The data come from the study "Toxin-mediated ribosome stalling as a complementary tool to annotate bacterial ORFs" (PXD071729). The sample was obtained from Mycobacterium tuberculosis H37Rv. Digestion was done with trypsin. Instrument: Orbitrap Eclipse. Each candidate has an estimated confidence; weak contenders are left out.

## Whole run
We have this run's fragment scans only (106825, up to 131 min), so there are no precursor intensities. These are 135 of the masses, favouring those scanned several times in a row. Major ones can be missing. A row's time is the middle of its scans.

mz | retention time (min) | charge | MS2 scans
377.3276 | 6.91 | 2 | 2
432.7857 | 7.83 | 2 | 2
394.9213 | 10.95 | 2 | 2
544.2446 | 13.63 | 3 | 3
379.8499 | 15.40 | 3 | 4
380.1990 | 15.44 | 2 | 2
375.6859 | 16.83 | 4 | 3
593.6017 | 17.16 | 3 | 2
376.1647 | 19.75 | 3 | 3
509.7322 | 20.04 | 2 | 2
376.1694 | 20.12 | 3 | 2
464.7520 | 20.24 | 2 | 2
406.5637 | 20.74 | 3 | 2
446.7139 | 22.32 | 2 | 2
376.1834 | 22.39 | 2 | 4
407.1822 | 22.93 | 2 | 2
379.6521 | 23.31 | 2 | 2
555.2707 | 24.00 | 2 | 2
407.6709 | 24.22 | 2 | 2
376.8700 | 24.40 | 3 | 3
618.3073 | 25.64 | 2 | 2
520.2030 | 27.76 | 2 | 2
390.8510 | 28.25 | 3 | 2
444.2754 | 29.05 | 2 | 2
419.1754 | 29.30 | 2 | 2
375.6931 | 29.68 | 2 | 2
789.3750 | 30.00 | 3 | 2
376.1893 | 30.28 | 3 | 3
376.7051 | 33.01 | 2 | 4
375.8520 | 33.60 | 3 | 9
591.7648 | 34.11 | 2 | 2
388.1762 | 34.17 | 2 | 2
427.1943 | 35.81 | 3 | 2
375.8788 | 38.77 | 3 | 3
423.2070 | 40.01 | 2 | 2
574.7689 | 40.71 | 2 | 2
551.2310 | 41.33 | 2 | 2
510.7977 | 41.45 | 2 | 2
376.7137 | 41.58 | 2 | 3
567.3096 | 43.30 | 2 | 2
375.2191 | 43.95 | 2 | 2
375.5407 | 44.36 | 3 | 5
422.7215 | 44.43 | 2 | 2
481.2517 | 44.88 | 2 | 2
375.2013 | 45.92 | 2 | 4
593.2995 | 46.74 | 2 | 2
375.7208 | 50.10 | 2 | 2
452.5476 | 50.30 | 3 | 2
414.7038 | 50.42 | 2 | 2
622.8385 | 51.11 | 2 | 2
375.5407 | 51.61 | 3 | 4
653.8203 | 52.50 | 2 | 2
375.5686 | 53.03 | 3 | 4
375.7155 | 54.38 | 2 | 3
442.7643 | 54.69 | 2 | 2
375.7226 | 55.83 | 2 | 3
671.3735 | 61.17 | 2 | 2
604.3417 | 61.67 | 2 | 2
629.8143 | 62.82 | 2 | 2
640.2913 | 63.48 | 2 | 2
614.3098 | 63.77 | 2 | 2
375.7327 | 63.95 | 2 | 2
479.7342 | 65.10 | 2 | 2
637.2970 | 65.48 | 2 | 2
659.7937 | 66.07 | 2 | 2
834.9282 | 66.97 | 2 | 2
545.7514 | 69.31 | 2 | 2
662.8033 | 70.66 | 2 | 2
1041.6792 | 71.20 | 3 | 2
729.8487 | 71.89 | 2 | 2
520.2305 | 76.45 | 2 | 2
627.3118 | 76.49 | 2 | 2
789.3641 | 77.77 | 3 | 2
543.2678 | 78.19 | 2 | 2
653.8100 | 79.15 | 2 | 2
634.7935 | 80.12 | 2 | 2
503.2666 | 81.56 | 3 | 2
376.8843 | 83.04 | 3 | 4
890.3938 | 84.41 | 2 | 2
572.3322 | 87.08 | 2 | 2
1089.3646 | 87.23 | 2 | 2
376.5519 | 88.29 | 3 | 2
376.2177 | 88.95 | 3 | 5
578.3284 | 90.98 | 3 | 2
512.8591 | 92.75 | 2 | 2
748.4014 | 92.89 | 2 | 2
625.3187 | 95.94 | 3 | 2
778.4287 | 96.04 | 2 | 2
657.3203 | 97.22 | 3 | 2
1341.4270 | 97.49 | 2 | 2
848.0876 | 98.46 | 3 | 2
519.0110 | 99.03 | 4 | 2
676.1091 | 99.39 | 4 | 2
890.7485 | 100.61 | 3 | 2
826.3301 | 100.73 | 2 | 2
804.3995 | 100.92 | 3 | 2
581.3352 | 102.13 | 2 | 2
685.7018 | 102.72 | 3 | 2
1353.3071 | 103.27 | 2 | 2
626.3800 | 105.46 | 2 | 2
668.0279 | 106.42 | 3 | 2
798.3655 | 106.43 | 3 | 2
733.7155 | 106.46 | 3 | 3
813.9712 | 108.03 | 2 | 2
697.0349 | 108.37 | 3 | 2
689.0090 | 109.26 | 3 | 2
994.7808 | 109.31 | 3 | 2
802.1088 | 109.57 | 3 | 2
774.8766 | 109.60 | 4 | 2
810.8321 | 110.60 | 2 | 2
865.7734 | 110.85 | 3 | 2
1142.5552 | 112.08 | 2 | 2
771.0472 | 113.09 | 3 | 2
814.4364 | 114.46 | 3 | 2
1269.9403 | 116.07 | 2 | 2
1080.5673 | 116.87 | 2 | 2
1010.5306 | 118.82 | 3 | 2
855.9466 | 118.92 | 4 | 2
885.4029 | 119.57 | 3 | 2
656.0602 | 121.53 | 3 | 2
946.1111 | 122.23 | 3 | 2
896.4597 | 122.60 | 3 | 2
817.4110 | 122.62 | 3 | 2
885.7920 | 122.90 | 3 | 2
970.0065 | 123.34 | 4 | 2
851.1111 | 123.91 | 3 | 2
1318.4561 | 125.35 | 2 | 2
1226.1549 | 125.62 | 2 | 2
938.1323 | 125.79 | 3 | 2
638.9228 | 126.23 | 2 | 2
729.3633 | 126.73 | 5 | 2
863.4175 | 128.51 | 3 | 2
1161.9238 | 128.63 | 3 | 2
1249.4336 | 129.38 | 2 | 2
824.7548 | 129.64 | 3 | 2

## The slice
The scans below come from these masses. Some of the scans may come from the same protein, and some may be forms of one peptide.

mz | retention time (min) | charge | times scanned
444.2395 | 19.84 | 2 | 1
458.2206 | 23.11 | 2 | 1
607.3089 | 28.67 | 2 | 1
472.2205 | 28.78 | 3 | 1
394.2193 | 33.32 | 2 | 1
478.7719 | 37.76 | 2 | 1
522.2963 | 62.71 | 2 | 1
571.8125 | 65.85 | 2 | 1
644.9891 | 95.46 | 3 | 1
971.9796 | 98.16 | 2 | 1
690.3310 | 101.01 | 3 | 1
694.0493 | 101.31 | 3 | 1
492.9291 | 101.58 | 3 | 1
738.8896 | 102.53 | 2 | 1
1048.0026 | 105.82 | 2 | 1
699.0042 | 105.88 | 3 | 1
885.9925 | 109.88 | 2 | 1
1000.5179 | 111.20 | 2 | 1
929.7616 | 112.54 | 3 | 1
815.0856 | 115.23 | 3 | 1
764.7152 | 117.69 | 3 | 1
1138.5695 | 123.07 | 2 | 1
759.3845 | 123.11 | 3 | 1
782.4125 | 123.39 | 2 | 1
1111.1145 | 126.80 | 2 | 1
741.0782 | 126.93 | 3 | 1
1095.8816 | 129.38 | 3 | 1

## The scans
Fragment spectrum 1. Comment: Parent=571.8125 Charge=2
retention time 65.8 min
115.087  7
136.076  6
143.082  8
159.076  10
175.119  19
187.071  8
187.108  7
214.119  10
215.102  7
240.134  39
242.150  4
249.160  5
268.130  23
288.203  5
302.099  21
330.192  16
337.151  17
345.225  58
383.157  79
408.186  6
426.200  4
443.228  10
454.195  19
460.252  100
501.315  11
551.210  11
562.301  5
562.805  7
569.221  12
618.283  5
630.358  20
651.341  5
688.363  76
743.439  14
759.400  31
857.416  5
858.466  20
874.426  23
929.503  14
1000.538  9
What each peak is: {"175.119": "y1 +R", "501.315": "y5", "630.358": "y6 +E", "743.439": "y7 +I", "858.466": "y8 +D", "929.503": "y9 +A", "1000.538": "y10 +A", "143.082": "b2 +AA", "214.119": "b3 +A", "115.087": "a2", "562.805": "precursor-H2O²⁺"}
Proposed peptide: AAAADIEAIAAR (99%)
Source protein: tRNA dimethylallyltransferase (miaA, P9WJW1)

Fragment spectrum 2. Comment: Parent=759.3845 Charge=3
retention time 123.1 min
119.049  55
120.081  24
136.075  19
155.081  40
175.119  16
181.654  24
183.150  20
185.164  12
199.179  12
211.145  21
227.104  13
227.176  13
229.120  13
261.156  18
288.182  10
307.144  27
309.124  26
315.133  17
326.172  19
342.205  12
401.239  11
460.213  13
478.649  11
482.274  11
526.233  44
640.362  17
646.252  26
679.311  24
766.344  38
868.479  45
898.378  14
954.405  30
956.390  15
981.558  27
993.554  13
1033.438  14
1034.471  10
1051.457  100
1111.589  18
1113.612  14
What each peak is: {"307.144": "y2 +C[+57.0215]K", "679.311": "y6", "766.344": "y7 +S", "954.405": "y9 +GM", "1051.457": "y10 +P", "526.233": "y10²⁺", "315.133": "b4", "640.362": "b7 +IVL", "868.479": "b9 +LD", "981.558": "b10 +L", "1033.438": "y10-H2O", "155.081": "internal PG", "183.150": "internal LP-CO", "199.179": "internal LL-CO", "211.145": "internal LP", "227.176": "internal LL", "229.120": "internal DI", "342.205": "internal LLD"}
Proposed peptide: AGADIVLLDLMLPGMSGTDVC[+57.0215]K (90%)
Source protein: Sensory transduction protein RegX3 (regX3, P9WGL9)

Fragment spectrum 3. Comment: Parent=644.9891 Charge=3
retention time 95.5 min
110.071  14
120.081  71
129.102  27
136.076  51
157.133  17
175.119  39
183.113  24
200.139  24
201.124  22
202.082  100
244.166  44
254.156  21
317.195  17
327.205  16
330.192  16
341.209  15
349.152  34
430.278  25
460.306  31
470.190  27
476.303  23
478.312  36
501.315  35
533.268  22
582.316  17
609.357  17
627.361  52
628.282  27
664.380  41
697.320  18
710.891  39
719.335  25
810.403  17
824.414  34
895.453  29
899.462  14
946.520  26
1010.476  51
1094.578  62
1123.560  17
What each peak is: {"175.119": "y1 +R", "317.195": "y3 +AA", "430.278": "y4 +I", "501.315": "y5 +A", "664.380": "y6 +Y", "824.414": "y7 +C[+57.0215]", "895.453": "y8 +A", "1010.476": "y9 +D", "1123.560": "y10 +L", "697.320": "b6", "810.403": "b7 +L", "200.139": "a2", "327.205": "internal AIAA", "470.190": "internal PDEQ", "136.076": "Y immonium"}
Proposed peptide: QVPDEQLLDAC[+57.0215]YAIAAR (99%)
Source protein: Probable enoyl-CoA hydratase EchA12 (echA12, P9WNN7)

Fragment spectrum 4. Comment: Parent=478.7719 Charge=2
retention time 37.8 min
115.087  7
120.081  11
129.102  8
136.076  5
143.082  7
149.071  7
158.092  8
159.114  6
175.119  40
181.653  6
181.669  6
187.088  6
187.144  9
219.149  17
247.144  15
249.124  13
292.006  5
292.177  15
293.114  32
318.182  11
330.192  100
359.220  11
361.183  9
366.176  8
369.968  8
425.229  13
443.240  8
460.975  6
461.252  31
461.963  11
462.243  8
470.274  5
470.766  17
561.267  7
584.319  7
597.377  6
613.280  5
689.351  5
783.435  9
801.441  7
What each peak is: -
Proposed peptide: none found

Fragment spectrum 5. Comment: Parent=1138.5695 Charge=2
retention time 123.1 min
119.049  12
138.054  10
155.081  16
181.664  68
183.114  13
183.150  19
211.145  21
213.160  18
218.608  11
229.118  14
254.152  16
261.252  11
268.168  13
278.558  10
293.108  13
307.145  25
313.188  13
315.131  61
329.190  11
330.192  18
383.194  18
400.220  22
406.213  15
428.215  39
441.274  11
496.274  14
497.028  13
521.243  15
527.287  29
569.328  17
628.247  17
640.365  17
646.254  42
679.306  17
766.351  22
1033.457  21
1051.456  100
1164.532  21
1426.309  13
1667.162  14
The same neutral mass as scan 2, in a different charge state and at about the same time. Shared peaks include scan 2's b4, b7, y2, y6, y7 and y10.
What each peak is: {"307.145": "y2 +C[+57.0215]K", "406.213": "y3 +V", "521.243": "y4 +D", "679.306": "y6 +GT", "766.351": "y7 +S", "1051.456": "y10 +PGM", "1164.532": "y11 +L", "315.131": "b4", "428.215": "b5 +I", "527.287": "b6 +V", "640.365": "b7 +L", "1033.457": "y10-H2O", "400.220": "a5", "155.081": "internal PG", "183.150": "internal LP-CO", "211.145": "internal LP", "213.160": "internal IV", "229.118": "internal DI", "268.168": "internal LPG", "441.274": "internal DIVL"}
Proposed peptide: AGADIVLLDLMLPGMSGTDVC[+57.0215]K (99%)
Source protein: Sensory transduction protein RegX3 (regX3, P9WGL9)

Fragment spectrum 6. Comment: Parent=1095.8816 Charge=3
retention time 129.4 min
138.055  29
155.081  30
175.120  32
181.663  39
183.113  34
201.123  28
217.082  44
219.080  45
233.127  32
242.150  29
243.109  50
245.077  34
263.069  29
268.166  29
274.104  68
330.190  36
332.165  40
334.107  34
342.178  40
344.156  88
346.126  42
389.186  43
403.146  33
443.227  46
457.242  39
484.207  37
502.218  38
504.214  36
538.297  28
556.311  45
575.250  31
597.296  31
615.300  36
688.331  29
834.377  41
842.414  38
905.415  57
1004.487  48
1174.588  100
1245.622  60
What each peak is: {"175.120": "y1 +R", "834.377": "y7", "905.415": "y8 +A", "1004.487": "y9 +V", "1174.588": "y11 +GL", "1245.622": "y12 +A", "274.104": "b3 +SDA", "344.156": "y3-NH3", "457.242": "y4-NH3", "242.150": "internal AVA", "403.146": "internal SDAE"}
Proposed peptide: SDAVAGSDAEGLTADAIVVGAGLAGLVAAC[+57.0215]ELADR (60%)
Source protein: KsdD-like steroid dehydrogenase Rv0785 (Rv0785, P71838) (or a close relative), if the peptide is right

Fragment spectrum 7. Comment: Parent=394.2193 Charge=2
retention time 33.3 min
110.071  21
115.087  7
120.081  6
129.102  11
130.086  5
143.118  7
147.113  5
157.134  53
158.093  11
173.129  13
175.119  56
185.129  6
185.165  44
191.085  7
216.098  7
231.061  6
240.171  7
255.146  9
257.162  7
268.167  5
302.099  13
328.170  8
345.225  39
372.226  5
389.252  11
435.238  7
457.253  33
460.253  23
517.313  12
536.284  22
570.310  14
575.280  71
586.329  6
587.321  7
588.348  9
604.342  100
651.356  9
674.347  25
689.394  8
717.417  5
What each peak is: {"175.119": "y1 +R", "345.225": "y3 +AV", "460.253": "y4 +D", "575.280": "y5 +D", "674.347": "y6 +V", "158.093": "y1-NH3", "257.162": "y2-NH3", "185.165": "a2", "302.099": "internal DDA"}
Proposed peptide: LVDDAVR (99%)
Source protein: tRNA dimethylallyltransferase (miaA, P9WJW1)

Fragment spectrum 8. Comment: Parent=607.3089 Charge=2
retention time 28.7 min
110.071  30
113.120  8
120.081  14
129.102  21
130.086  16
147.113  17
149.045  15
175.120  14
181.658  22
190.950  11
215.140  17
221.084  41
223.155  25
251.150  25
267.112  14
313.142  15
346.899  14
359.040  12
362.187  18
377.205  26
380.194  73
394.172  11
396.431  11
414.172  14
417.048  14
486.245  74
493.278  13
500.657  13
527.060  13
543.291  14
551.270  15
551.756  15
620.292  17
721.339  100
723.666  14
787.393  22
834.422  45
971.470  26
What each peak is: {"147.113": "y1 +K", "377.205": "y3 +TE", "620.292": "y5 +QD", "721.339": "y6 +T", "834.422": "y7 +I", "486.245": "y8²⁺ +H", "380.194": "b3 +LEH", "493.278": "b4 +I", "129.102": "y1-H2O", "130.086": "y1-NH3", "362.187": "b3-H2O", "215.140": "a2", "223.155": "internal HI-CO", "251.150": "internal HI", "267.112": "internal EH", "110.071": "H immonium"}
Proposed peptide: LEHITQDTEK (99%)
Source protein: Dephospho-CoA kinase (coaE, P9WPA3)

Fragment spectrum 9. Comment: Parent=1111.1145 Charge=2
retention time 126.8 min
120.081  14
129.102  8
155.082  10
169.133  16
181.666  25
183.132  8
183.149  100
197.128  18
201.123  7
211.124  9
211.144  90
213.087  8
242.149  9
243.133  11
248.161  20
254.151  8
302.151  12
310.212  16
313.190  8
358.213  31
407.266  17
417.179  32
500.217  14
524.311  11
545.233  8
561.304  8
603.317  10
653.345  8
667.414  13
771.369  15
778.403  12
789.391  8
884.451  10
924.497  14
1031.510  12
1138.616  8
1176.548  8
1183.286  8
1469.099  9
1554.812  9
What each peak is: {"248.161": "y2 +TK", "524.311": "y4 +YI", "653.345": "y5 +E", "924.497": "y8 +GTL", "1138.616": "y10 +TL", "1554.812": "y14", "211.144": "b2 +LP", "310.212": "b3 +V", "407.266": "b4 +P", "667.414": "b6 +LF", "129.102": "y1-H2O", "561.304": "y10-NH3²⁺", "183.149": "a2", "155.082": "internal PG", "169.133": "internal PV-CO", "197.128": "internal PV", "243.133": "internal LE", "302.151": "internal FPG", "358.213": "internal PLF", "417.179": "internal PGFD", "120.081": "F immonium"}
Proposed peptide: LPVPLFPGFDTLGTLEYITK (90%)
Source protein: KsdD-like steroid dehydrogenase Rv0785 (Rv0785, P71838) (or a close relative)

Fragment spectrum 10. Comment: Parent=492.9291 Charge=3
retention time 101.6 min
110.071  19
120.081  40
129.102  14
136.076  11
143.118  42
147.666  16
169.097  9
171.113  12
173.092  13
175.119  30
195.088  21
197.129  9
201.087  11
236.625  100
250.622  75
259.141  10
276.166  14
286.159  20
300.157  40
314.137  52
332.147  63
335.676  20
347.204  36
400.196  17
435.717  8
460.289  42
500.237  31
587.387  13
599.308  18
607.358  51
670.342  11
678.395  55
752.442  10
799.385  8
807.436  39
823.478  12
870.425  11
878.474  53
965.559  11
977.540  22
What each peak is: {"175.119": "y1 +R", "276.166": "y2 +T", "347.204": "y3 +A", "460.289": "y4 +L", "607.358": "y5 +F", "678.395": "y6 +A", "807.436": "y7 +E", "878.474": "y8 +A", "977.540": "y9 +V", "195.088": "b2 +HG", "332.147": "b3 +H", "500.237": "b5 +PA", "250.622": "b5²⁺", "599.308": "b6 +V", "300.157": "b6²⁺", "670.342": "b7 +A", "335.676": "b7²⁺", "799.385": "b8 +E", "400.196": "b8²⁺", "870.425": "b9 +A", "435.717": "b9²⁺", "259.141": "y2-NH3", "314.137": "b3-H2O", "143.118": "internal AV-CO", "169.097": "internal PA", "171.113": "internal AV", "173.092": "internal AT", "201.087": "internal AE", "110.071": "H immonium", "120.081": "F immonium"}
Proposed peptide: HGHPAVAEAFLATR (99%)
Source protein: Probable acyl-CoA dehydrogenase FadE8 (fadE8, I6X9J0)

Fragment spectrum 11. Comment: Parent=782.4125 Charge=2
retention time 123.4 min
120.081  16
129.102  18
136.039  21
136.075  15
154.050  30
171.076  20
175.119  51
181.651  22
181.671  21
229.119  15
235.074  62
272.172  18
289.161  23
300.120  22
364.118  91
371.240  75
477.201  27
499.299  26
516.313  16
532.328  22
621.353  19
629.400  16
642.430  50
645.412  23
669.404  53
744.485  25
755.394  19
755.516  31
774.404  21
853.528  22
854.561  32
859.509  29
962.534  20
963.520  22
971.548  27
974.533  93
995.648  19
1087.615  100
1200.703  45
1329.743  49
What each peak is: {"175.119": "y1 +R", "532.328": "y4 +LML", "645.412": "y5 +I", "744.485": "y6 +V", "859.509": "y7 +D", "974.533": "y8 +D", "1087.615": "y9 +L", "1200.703": "y10 +L", "1329.743": "y11 +E", "235.074": "b2 +SM[+15.9949]", "364.118": "b3 +E", "477.201": "b4 +L", "171.076": "b2-CH4SO", "300.120": "b3-CH4SO", "229.119": "internal LD"}
Proposed peptide: SM[+15.9949]ELLDDVILMLR (99%)
Source protein: Probable enoyl-CoA hydratase EchA12 (echA12, P9WNN7)

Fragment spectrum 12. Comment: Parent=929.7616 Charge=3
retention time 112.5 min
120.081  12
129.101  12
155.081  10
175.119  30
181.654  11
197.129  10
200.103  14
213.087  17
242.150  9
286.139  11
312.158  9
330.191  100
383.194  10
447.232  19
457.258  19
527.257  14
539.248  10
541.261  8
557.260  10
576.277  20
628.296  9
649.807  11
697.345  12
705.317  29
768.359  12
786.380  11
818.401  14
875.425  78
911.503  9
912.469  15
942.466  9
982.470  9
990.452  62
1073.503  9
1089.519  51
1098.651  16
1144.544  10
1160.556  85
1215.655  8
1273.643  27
What each peak is: -
Proposed peptide: no peptide assigned
Some peaks fit a peptide that may have been co-isolated: SGTPDVASAVGMATAAQIAVDGLEENSAR, charge 3, m/z 930.12; its peaks: y1 175.119, y4 447.232, b6 557.260, y5 576.277, b7 628.296, y6 705.317, y7 818.401, y8 875.425, y9 990.452, y10 1089.519, y11 1160.556, y12 1273.643

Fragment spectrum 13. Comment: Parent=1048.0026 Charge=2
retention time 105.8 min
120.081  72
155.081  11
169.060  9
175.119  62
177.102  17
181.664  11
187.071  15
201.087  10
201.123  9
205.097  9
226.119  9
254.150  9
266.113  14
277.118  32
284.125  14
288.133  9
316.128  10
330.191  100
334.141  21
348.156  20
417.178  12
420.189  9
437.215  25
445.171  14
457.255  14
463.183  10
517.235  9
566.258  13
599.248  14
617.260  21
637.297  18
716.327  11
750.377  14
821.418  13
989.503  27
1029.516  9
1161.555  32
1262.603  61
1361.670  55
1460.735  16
What each peak is: {"175.119": "y1 +R", "437.215": "y3 +FD", "566.258": "y4 +E", "637.297": "y5 +A", "750.377": "y6 +L", "821.418": "y7 +A", "989.503": "y9 +PA", "1161.555": "y11 +DG", "1262.603": "y12 +T", "1361.670": "y13 +V", "1460.735": "y14 +V", "187.071": "b2 +EG", "334.141": "b3 +F", "463.183": "b4 +E", "420.189": "y3-NH3", "169.060": "b2-H2O", "316.128": "b3-H2O", "445.171": "b4-H2O", "617.260": "b6-H2O", "716.327": "b7-H2O", "155.081": "internal GP", "177.102": "internal GF-CO", "201.087": "internal EA", "201.123": "internal TV", "205.097": "internal GF", "226.119": "internal GPA", "277.118": "internal FE", "348.156": "internal FEA", "120.081": "F immonium"}
Proposed peptide: EGFEATVVTDGPAALAEFDR (99%)
Source protein: Sensory transduction protein RegX3 (regX3, P9WGL9)

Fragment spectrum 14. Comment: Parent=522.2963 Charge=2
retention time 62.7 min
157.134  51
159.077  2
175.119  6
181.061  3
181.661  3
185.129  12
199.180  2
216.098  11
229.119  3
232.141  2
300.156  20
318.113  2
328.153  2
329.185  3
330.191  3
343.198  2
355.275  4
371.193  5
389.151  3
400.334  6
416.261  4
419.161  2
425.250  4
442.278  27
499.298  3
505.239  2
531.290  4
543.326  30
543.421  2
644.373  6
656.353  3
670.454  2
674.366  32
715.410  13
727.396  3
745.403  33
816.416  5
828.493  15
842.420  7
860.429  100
What each peak is: {"175.119": "y1 +R", "416.261": "y4 +VAA", "531.290": "y5 +D", "644.373": "y6 +L", "715.410": "y7 +A", "828.493": "y8 +L", "216.098": "b2 +SQ", "329.185": "b3 +L", "727.396": "b7"}
Proposed peptide: SQLALDVAAR (90%)
Source protein: tRNA dimethylallyltransferase (miaA, P9WJW1)
Looks chimeric with: AIDAMTPIGR, charge 2, m/z 522.78; its peaks: b2 185.129, y2 232.141, b3 300.156, b4 371.193, y4 442.278, y5 543.326, y6 674.366, y7 745.403, y8 860.429

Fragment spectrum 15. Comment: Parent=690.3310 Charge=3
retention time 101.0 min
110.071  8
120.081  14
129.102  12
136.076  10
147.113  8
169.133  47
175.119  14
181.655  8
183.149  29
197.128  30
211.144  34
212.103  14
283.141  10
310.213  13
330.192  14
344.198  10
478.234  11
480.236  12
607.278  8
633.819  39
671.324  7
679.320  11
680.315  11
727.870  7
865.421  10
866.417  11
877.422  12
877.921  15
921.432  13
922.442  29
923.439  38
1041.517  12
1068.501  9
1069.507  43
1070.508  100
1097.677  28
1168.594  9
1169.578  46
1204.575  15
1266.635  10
What each peak is: {"175.119": "y1 +R", "1041.517": "y8", "1204.575": "y9 +Y", "671.324": "y10²⁺ +H", "727.870": "y11²⁺ +L", "877.422": "y14²⁺ +PSD", "865.421": "b8", "922.442": "y7-H2O", "923.439": "y7-NH3", "110.071": "H immonium", "136.076": "Y immonium", "866.417": "b8 M+1", "877.921": "y14²⁺ M+1"}
Proposed peptide: SDIPSDLHYTAEHEWIR (90%)
Source protein: Glycine cleavage system H protein (gcvH, P9WN55)

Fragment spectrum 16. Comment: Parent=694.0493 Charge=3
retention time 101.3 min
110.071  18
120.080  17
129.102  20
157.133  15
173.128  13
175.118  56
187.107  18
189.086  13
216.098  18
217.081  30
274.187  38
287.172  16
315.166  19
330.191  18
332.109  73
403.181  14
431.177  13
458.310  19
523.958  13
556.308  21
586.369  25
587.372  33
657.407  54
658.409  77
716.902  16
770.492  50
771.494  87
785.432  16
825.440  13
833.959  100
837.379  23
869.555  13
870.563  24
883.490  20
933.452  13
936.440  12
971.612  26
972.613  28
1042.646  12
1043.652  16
What each peak is: {"175.118": "y1 +R", "716.902": "y12²⁺", "785.432": "y13²⁺ +H", "833.959": "y14²⁺ +P", "883.490": "y15²⁺ +V", "216.098": "b3 +SAG", "315.166": "b4 +V", "825.440": "y14-NH3²⁺", "287.172": "a4", "110.071": "H immonium"}
Proposed peptide: SAGVVPHVENLTRPTYALR (90%)
Source protein: Probable enoyl-CoA hydratase EchA12 (echA12, P9WNN7)

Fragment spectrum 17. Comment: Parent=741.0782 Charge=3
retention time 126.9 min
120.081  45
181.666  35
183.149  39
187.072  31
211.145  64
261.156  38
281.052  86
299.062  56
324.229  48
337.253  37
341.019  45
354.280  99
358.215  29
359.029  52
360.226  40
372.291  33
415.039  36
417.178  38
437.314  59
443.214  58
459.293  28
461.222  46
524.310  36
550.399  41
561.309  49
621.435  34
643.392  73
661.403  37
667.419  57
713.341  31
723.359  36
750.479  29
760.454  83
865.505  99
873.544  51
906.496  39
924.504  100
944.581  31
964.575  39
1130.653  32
The same neutral mass as scan 9, in a different charge state and at about the same time. Shared peaks include that scan's b2, b6, y4 and y8.
What each peak is: {"524.310": "y4", "924.504": "y8", "211.145": "b2 +LP", "667.419": "b6", "906.496": "y8-H2O", "561.309": "y10-NH3²⁺", "183.149": "a2", "358.215": "internal PLF", "417.178": "internal PGFD", "120.081": "F immonium"}
Proposed peptide: LPVPLFPGFDTLGTLEYITK (60%)
Source protein: KsdD-like steroid dehydrogenase Rv0785 (Rv0785, P71838) (or a close relative), if the peptide is right

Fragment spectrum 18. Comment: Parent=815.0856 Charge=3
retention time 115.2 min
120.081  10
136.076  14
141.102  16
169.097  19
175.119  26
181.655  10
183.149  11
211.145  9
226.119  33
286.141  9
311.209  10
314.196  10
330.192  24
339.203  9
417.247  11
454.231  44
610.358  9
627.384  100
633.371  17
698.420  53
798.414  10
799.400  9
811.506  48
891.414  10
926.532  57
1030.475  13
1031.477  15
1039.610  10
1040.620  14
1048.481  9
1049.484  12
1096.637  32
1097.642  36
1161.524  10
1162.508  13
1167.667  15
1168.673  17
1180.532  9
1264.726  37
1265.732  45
What each peak is: {"175.119": "y1 +R", "417.247": "y3 +LE", "627.384": "y5 +PI", "314.196": "y5²⁺", "698.420": "y6 +A", "811.506": "y7 +L", "926.532": "y8 +D", "1039.610": "y9 +L", "1096.637": "y10 +G", "1167.667": "y11 +A", "1264.726": "y12 +P", "1048.481": "b11", "610.358": "y5-NH3", "1030.475": "b11-H2O", "1161.524": "b12-H2O", "1162.508": "b12-NH3", "141.102": "internal PA-CO", "169.097": "internal PA", "183.149": "internal PI-CO", "211.145": "internal PI", "226.119": "internal PAG", "286.141": "internal GLD", "339.203": "internal PAGL", "454.231": "internal PAGLD", "136.076": "Y immonium", "1031.477": "b11-H2O M+1", "1097.642": "y10 M+1", "1168.673": "y11 M+1", "1265.732": "y12 M+1"}
Proposed peptide: LGGQWGGAYGTMPAGLDLAPILER (90%)
Source protein: Probable acyl-CoA dehydrogenase FadE8 (fadE8, I6X9J0)

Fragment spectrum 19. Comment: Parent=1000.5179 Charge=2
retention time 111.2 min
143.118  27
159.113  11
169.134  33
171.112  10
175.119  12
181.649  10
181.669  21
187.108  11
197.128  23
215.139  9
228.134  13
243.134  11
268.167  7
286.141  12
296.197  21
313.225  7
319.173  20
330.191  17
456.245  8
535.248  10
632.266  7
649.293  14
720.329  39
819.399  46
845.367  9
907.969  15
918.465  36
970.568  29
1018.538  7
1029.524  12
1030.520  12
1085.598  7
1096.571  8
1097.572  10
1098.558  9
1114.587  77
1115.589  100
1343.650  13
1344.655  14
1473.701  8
What each peak is: -
Proposed peptide: unknown
Some peaks fit a peptide that may have been co-isolated: AVGIDLGTTNSVVSVLEGGDPVVVANSEGSR, charge 3, m/z 1000.18; its peaks: b2 171.112, y1 175.119, b3 228.134, y3 319.173, b5 456.245, y5 535.248, y6 649.293, y7 720.329, y8 819.399, y9 918.465, b11 1029.524, y11 1114.587, y14 1343.650

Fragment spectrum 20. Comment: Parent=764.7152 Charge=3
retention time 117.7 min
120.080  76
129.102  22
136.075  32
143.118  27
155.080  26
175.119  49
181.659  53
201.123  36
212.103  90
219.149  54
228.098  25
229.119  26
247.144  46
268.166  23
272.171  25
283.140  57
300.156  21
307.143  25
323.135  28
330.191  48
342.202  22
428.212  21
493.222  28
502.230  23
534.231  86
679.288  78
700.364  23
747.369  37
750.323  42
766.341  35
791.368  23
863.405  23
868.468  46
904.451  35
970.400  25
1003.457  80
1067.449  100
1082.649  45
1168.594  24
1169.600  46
Against scan 2, the neutral mass is about 15.99 Da heavier. Recurring here: that scan's b9, y2 and y7. Shifted by that mass, divided by the ion's charge: scan 2's y9 to 970.400, y10 to 1067.449, y10²⁺ to 534.231.
What each peak is: {"307.143": "y2 +C[+57.0215]K", "766.341": "y7", "970.400": "y9 +GM[+15.9949]", "1067.449": "y10 +P", "534.231": "y10²⁺", "428.212": "b5", "868.468": "b9", "129.102": "y1-H2O", "1003.457": "y10-CH4SO", "502.230": "y10-CH4SO²⁺", "268.166": "internal LPG", "300.156": "internal ADI", "342.202": "internal LLD"}
Proposed peptide: AGADIVLLDLMLPGM[+15.9949]SGTDVC[+57.0215]K (90%)
Source protein: Sensory transduction protein RegX3 (regX3, P9WGL9)

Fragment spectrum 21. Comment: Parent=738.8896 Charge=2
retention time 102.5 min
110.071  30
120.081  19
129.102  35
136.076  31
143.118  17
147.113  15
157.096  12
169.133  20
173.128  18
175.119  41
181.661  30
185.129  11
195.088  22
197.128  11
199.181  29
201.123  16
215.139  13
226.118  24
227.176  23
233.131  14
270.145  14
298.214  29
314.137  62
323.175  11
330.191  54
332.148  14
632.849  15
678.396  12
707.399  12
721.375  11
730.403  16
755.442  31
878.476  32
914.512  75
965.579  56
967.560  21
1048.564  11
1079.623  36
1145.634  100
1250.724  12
Same neutral mass as scan 10, in a different charge state. The peaks in common include scan 10's b2, b3, y1, y6 and y8.
What each peak is: {"175.119": "y1 +R", "678.396": "y6", "878.476": "y8 +AE", "1145.634": "y11 +PAV", "195.088": "b2 +HG", "332.148": "b3 +H", "632.849": "y12-H2O²⁺", "314.137": "b3-H2O", "110.071": "H immonium", "120.081": "F immonium"}
Proposed peptide: HGHPAVAEAFLATR (90%)
Source protein: Probable acyl-CoA dehydrogenase FadE8 (fadE8, I6X9J0)

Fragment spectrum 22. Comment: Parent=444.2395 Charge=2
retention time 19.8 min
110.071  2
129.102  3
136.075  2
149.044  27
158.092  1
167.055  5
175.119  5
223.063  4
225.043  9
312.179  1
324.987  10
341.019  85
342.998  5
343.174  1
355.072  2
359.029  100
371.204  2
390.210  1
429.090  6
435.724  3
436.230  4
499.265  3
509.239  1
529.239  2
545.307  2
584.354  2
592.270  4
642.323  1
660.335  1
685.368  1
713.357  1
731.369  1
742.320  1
What each peak is: {"175.119": "y1 +R", "545.307": "y5", "660.335": "y6 +D", "731.369": "y7 +A", "343.174": "b3 +RAD", "529.239": "b5 +GE", "642.323": "b6 +L", "713.357": "b7 +A", "158.092": "y1-NH3", "685.368": "a7", "435.724": "precursor-NH3²⁺"}
Proposed peptide: RADGELAR (90%)
Source protein: Dephospho-CoA kinase (coaE, P9WPA3)
Looks chimeric with: RVDQLKSDQSR, charge 3, m/z 444.57; its peaks: b3 371.204, y3 390.210, b4 499.265, y5 592.270

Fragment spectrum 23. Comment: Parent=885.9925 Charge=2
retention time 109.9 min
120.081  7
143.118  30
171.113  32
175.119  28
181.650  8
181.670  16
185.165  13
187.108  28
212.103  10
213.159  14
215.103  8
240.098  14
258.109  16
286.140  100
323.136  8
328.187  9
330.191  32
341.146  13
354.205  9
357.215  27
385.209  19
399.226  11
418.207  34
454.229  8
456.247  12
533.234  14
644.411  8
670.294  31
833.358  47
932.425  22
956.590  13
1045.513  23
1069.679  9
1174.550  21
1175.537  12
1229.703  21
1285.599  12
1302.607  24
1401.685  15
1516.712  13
What each peak is: {"175.119": "y1 +R", "644.411": "y6", "956.590": "y9 +ALQ", "1069.679": "y10 +L", "1229.703": "y11 +C[+57.0215]"}
Proposed peptide: IAEDIC[+57.0215]LALQGSLLVR (90%)
Source protein: Probable acyl-CoA dehydrogenase FadE8 (fadE8, I6X9J0)
Looks chimeric with: VADVLGIEQTIDVQELVYHDQDR, charge 3, m/z 885.78; its peaks: b2 171.113, b3 286.140, b4 385.209, y3 418.207, y4 533.234, y5 670.294, y6 833.358, y7 932.425, y8 1045.513, y9 1174.550, y10 1302.607, y11 1401.685, y12 1516.712

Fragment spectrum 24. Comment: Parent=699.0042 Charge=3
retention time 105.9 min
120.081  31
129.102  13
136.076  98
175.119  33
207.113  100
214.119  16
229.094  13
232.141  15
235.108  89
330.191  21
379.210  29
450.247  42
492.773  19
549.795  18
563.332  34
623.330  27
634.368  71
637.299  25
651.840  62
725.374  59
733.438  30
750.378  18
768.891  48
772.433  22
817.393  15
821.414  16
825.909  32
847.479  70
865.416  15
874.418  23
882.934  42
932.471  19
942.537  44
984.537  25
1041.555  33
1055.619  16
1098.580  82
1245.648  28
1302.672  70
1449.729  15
Same neutral mass as scan 13, at another charge and at about the same time. Shared peaks include that scan's y1, y5, y6 and y7.
What each peak is: {"175.119": "y1 +R", "637.299": "y5", "750.378": "y6 +L", "821.414": "y7 +A", "120.081": "F immonium"}
Proposed peptide: EGFEATVVTDGPAALAEFDR (60%)
Source protein: Sensory transduction protein RegX3 (regX3, P9WGL9), if the peptide is right

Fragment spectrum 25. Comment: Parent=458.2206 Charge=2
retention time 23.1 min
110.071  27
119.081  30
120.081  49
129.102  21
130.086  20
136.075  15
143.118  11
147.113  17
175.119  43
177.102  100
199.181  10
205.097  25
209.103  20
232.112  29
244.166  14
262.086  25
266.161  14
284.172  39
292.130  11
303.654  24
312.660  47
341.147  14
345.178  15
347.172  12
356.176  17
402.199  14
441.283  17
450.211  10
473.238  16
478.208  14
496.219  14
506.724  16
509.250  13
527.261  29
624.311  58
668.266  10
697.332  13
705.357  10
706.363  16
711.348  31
What each peak is: {"147.113": "y1 +K", "284.172": "y2 +H", "527.261": "y5 +GAD", "624.311": "y6 +P", "312.660": "y6²⁺", "711.348": "y7 +S", "356.176": "y7²⁺", "205.097": "b2 +GF", "292.130": "b3 +S", "129.102": "y1-H2O", "130.086": "y1-NH3", "266.161": "y2-H2O", "509.250": "y5-H2O", "303.654": "y6-H2O²⁺", "347.172": "y7-H2O²⁺", "177.102": "a2", "341.147": "internal PGAD", "478.208": "internal PGADH", "110.071": "H immonium", "120.081": "F immonium"}
Proposed peptide: GFSPGADHK (99%)
Source protein: Probable enoyl-CoA hydratase EchA12 (echA12, P9WNN7)

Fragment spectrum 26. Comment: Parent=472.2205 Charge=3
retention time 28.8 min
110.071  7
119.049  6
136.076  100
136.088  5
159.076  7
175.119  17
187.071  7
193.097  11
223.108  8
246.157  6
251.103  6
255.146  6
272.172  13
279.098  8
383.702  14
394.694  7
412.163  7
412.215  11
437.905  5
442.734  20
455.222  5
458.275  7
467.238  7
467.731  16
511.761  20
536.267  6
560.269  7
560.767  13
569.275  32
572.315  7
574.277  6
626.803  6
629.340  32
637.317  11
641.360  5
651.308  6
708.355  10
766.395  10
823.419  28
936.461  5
What each peak is: {"175.119": "y1 +R", "272.172": "y2 +P", "458.275": "y4 +SV", "572.315": "y5 +N", "629.340": "y6 +G", "766.395": "y7 +H", "383.702": "y7²⁺", "823.419": "y8 +G", "412.215": "y8²⁺", "511.761": "y10²⁺ +AQ", "569.275": "y11²⁺ +D", "255.146": "y2-NH3", "467.238": "y9-H2O²⁺", "467.731": "y9-NH3²⁺", "560.269": "y11-H2O²⁺", "560.767": "y11-NH3²⁺", "159.076": "internal DA-CO", "187.071": "internal DA", "251.103": "internal YD-CO", "279.098": "internal YD", "110.071": "H immonium", "136.076": "Y immonium"}
Proposed peptide: GGYDAQGHGNSVPR (99%)
Source protein: KsdD-like steroid dehydrogenase Rv0785 (Rv0785, P71838) (or a close relative)

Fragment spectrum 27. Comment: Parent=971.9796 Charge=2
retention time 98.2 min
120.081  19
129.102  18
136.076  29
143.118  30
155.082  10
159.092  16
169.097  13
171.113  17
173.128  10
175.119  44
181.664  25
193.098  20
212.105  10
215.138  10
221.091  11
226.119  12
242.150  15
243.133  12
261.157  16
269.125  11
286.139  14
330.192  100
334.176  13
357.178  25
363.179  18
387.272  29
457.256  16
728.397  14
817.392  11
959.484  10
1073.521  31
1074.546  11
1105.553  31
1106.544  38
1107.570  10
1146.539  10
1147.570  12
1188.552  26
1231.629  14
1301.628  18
What each peak is: {"175.119": "y1 +R", "387.272": "y3 +LV", "728.397": "y6 +PED", "959.484": "y9 +SGS", "1073.521": "y10 +N", "1188.552": "y11 +D", "1301.628": "y12 +L", "171.113": "b2 +AV", "242.150": "b3 +A", "357.178": "b4 +D", "143.118": "a2", "286.139": "internal VAD", "159.092": "W immonium"}
Proposed peptide: AVADVWLDNSGSPEDLVR (99%)
Source protein: Dephospho-CoA kinase (coaE, P9WPA3)

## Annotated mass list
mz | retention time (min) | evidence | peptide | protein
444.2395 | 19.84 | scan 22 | RADGELAR | coaE
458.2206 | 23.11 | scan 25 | GFSPGADHK | echA12
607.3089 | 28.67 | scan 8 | LEHITQDTEK | coaE
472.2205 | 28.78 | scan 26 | GGYDAQGHGNSVPR | Rv0785 (or a close relative)
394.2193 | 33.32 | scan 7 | LVDDAVR | miaA
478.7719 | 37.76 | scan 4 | not assigned | -
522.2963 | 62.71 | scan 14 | SQLALDVAAR | miaA
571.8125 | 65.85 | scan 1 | AAAADIEAIAAR | miaA
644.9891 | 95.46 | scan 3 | QVPDEQLLDAC[+57.0215]YAIAAR | echA12
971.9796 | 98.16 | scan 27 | AVADVWLDNSGSPEDLVR | coaE
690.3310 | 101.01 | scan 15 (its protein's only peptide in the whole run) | SDIPSDLHYTAEHEWIR | gcvH (rests on one peptide)
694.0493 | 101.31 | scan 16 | SAGVVPHVENLTRPTYALR | echA12
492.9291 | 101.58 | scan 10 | HGHPAVAEAFLATR | fadE8
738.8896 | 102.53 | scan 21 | HGHPAVAEAFLATR | fadE8
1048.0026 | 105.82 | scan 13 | EGFEATVVTDGPAALAEFDR | regX3
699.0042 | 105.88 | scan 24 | EGFEATVVTDGPAALAEFDR (uncertain) | regX3, if the peptide is right
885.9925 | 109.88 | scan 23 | IAEDIC[+57.0215]LALQGSLLVR | fadE8
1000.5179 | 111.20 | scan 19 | not assigned | -
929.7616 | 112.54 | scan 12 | not assigned | -
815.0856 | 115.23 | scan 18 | LGGQWGGAYGTMPAGLDLAPILER | fadE8
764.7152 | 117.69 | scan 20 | AGADIVLLDLMLPGM[+15.9949]SGTDVC[+57.0215]K | regX3
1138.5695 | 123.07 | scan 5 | AGADIVLLDLMLPGMSGTDVC[+57.0215]K | regX3
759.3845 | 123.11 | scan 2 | AGADIVLLDLMLPGMSGTDVC[+57.0215]K | regX3
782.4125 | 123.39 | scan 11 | SM[+15.9949]ELLDDVILMLR | echA12
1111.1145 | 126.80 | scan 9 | LPVPLFPGFDTLGTLEYITK | Rv0785 (or a close relative)
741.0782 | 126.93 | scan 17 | LPVPLFPGFDTLGTLEYITK (uncertain) | Rv0785 (or a close relative), if the peptide is right
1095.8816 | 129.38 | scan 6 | SDAVAGSDAEGLTADAIVVGAGLAGLVAAC[+57.0215]ELADR (uncertain) | Rv0785 (or a close relative), if the peptide is right

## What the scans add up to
- Scans 1, 7 and 14: 3 peptides of tRNA dimethylallyltransferase (miaA, P9WJW1). These scans cover residues 15-24, 82-93 and 302-308 of its 314 residues.
- Scans 2, 5, 13 and 20: 2 peptides of Sensory transduction protein RegX3 (regX3, P9WGL9). These scans cover residues 24-65 of its 227 residues. Scan 24 may belong here too.
- Scans 3, 11, 16 and 25: 4 peptides of Probable enoyl-CoA hydratase EchA12 (echA12, P9WNN7). These scans cover residues 75-115 and 204-220 of its 285 residues.
- Scans 8, 22 and 27: 3 peptides of Dephospho-CoA kinase (coaE, P9WPA3). These scans cover residues 167-184, 289-298 and 373-380 of its 407 residues.
- Scans 9 and 26: 2 peptides of KsdD-like steroid dehydrogenase Rv0785 (Rv0785, P71838). These scans cover residues 143-156 and 328-347 of its 566 residues. Each could also come from a close relative. Scans 6 and 17 may belong here too.
- Scans 10, 18, 21 and 23: 3 peptides of Probable acyl-CoA dehydrogenase FadE8 (fadE8, I6X9J0). These scans cover residues 484-537 of its 542 residues.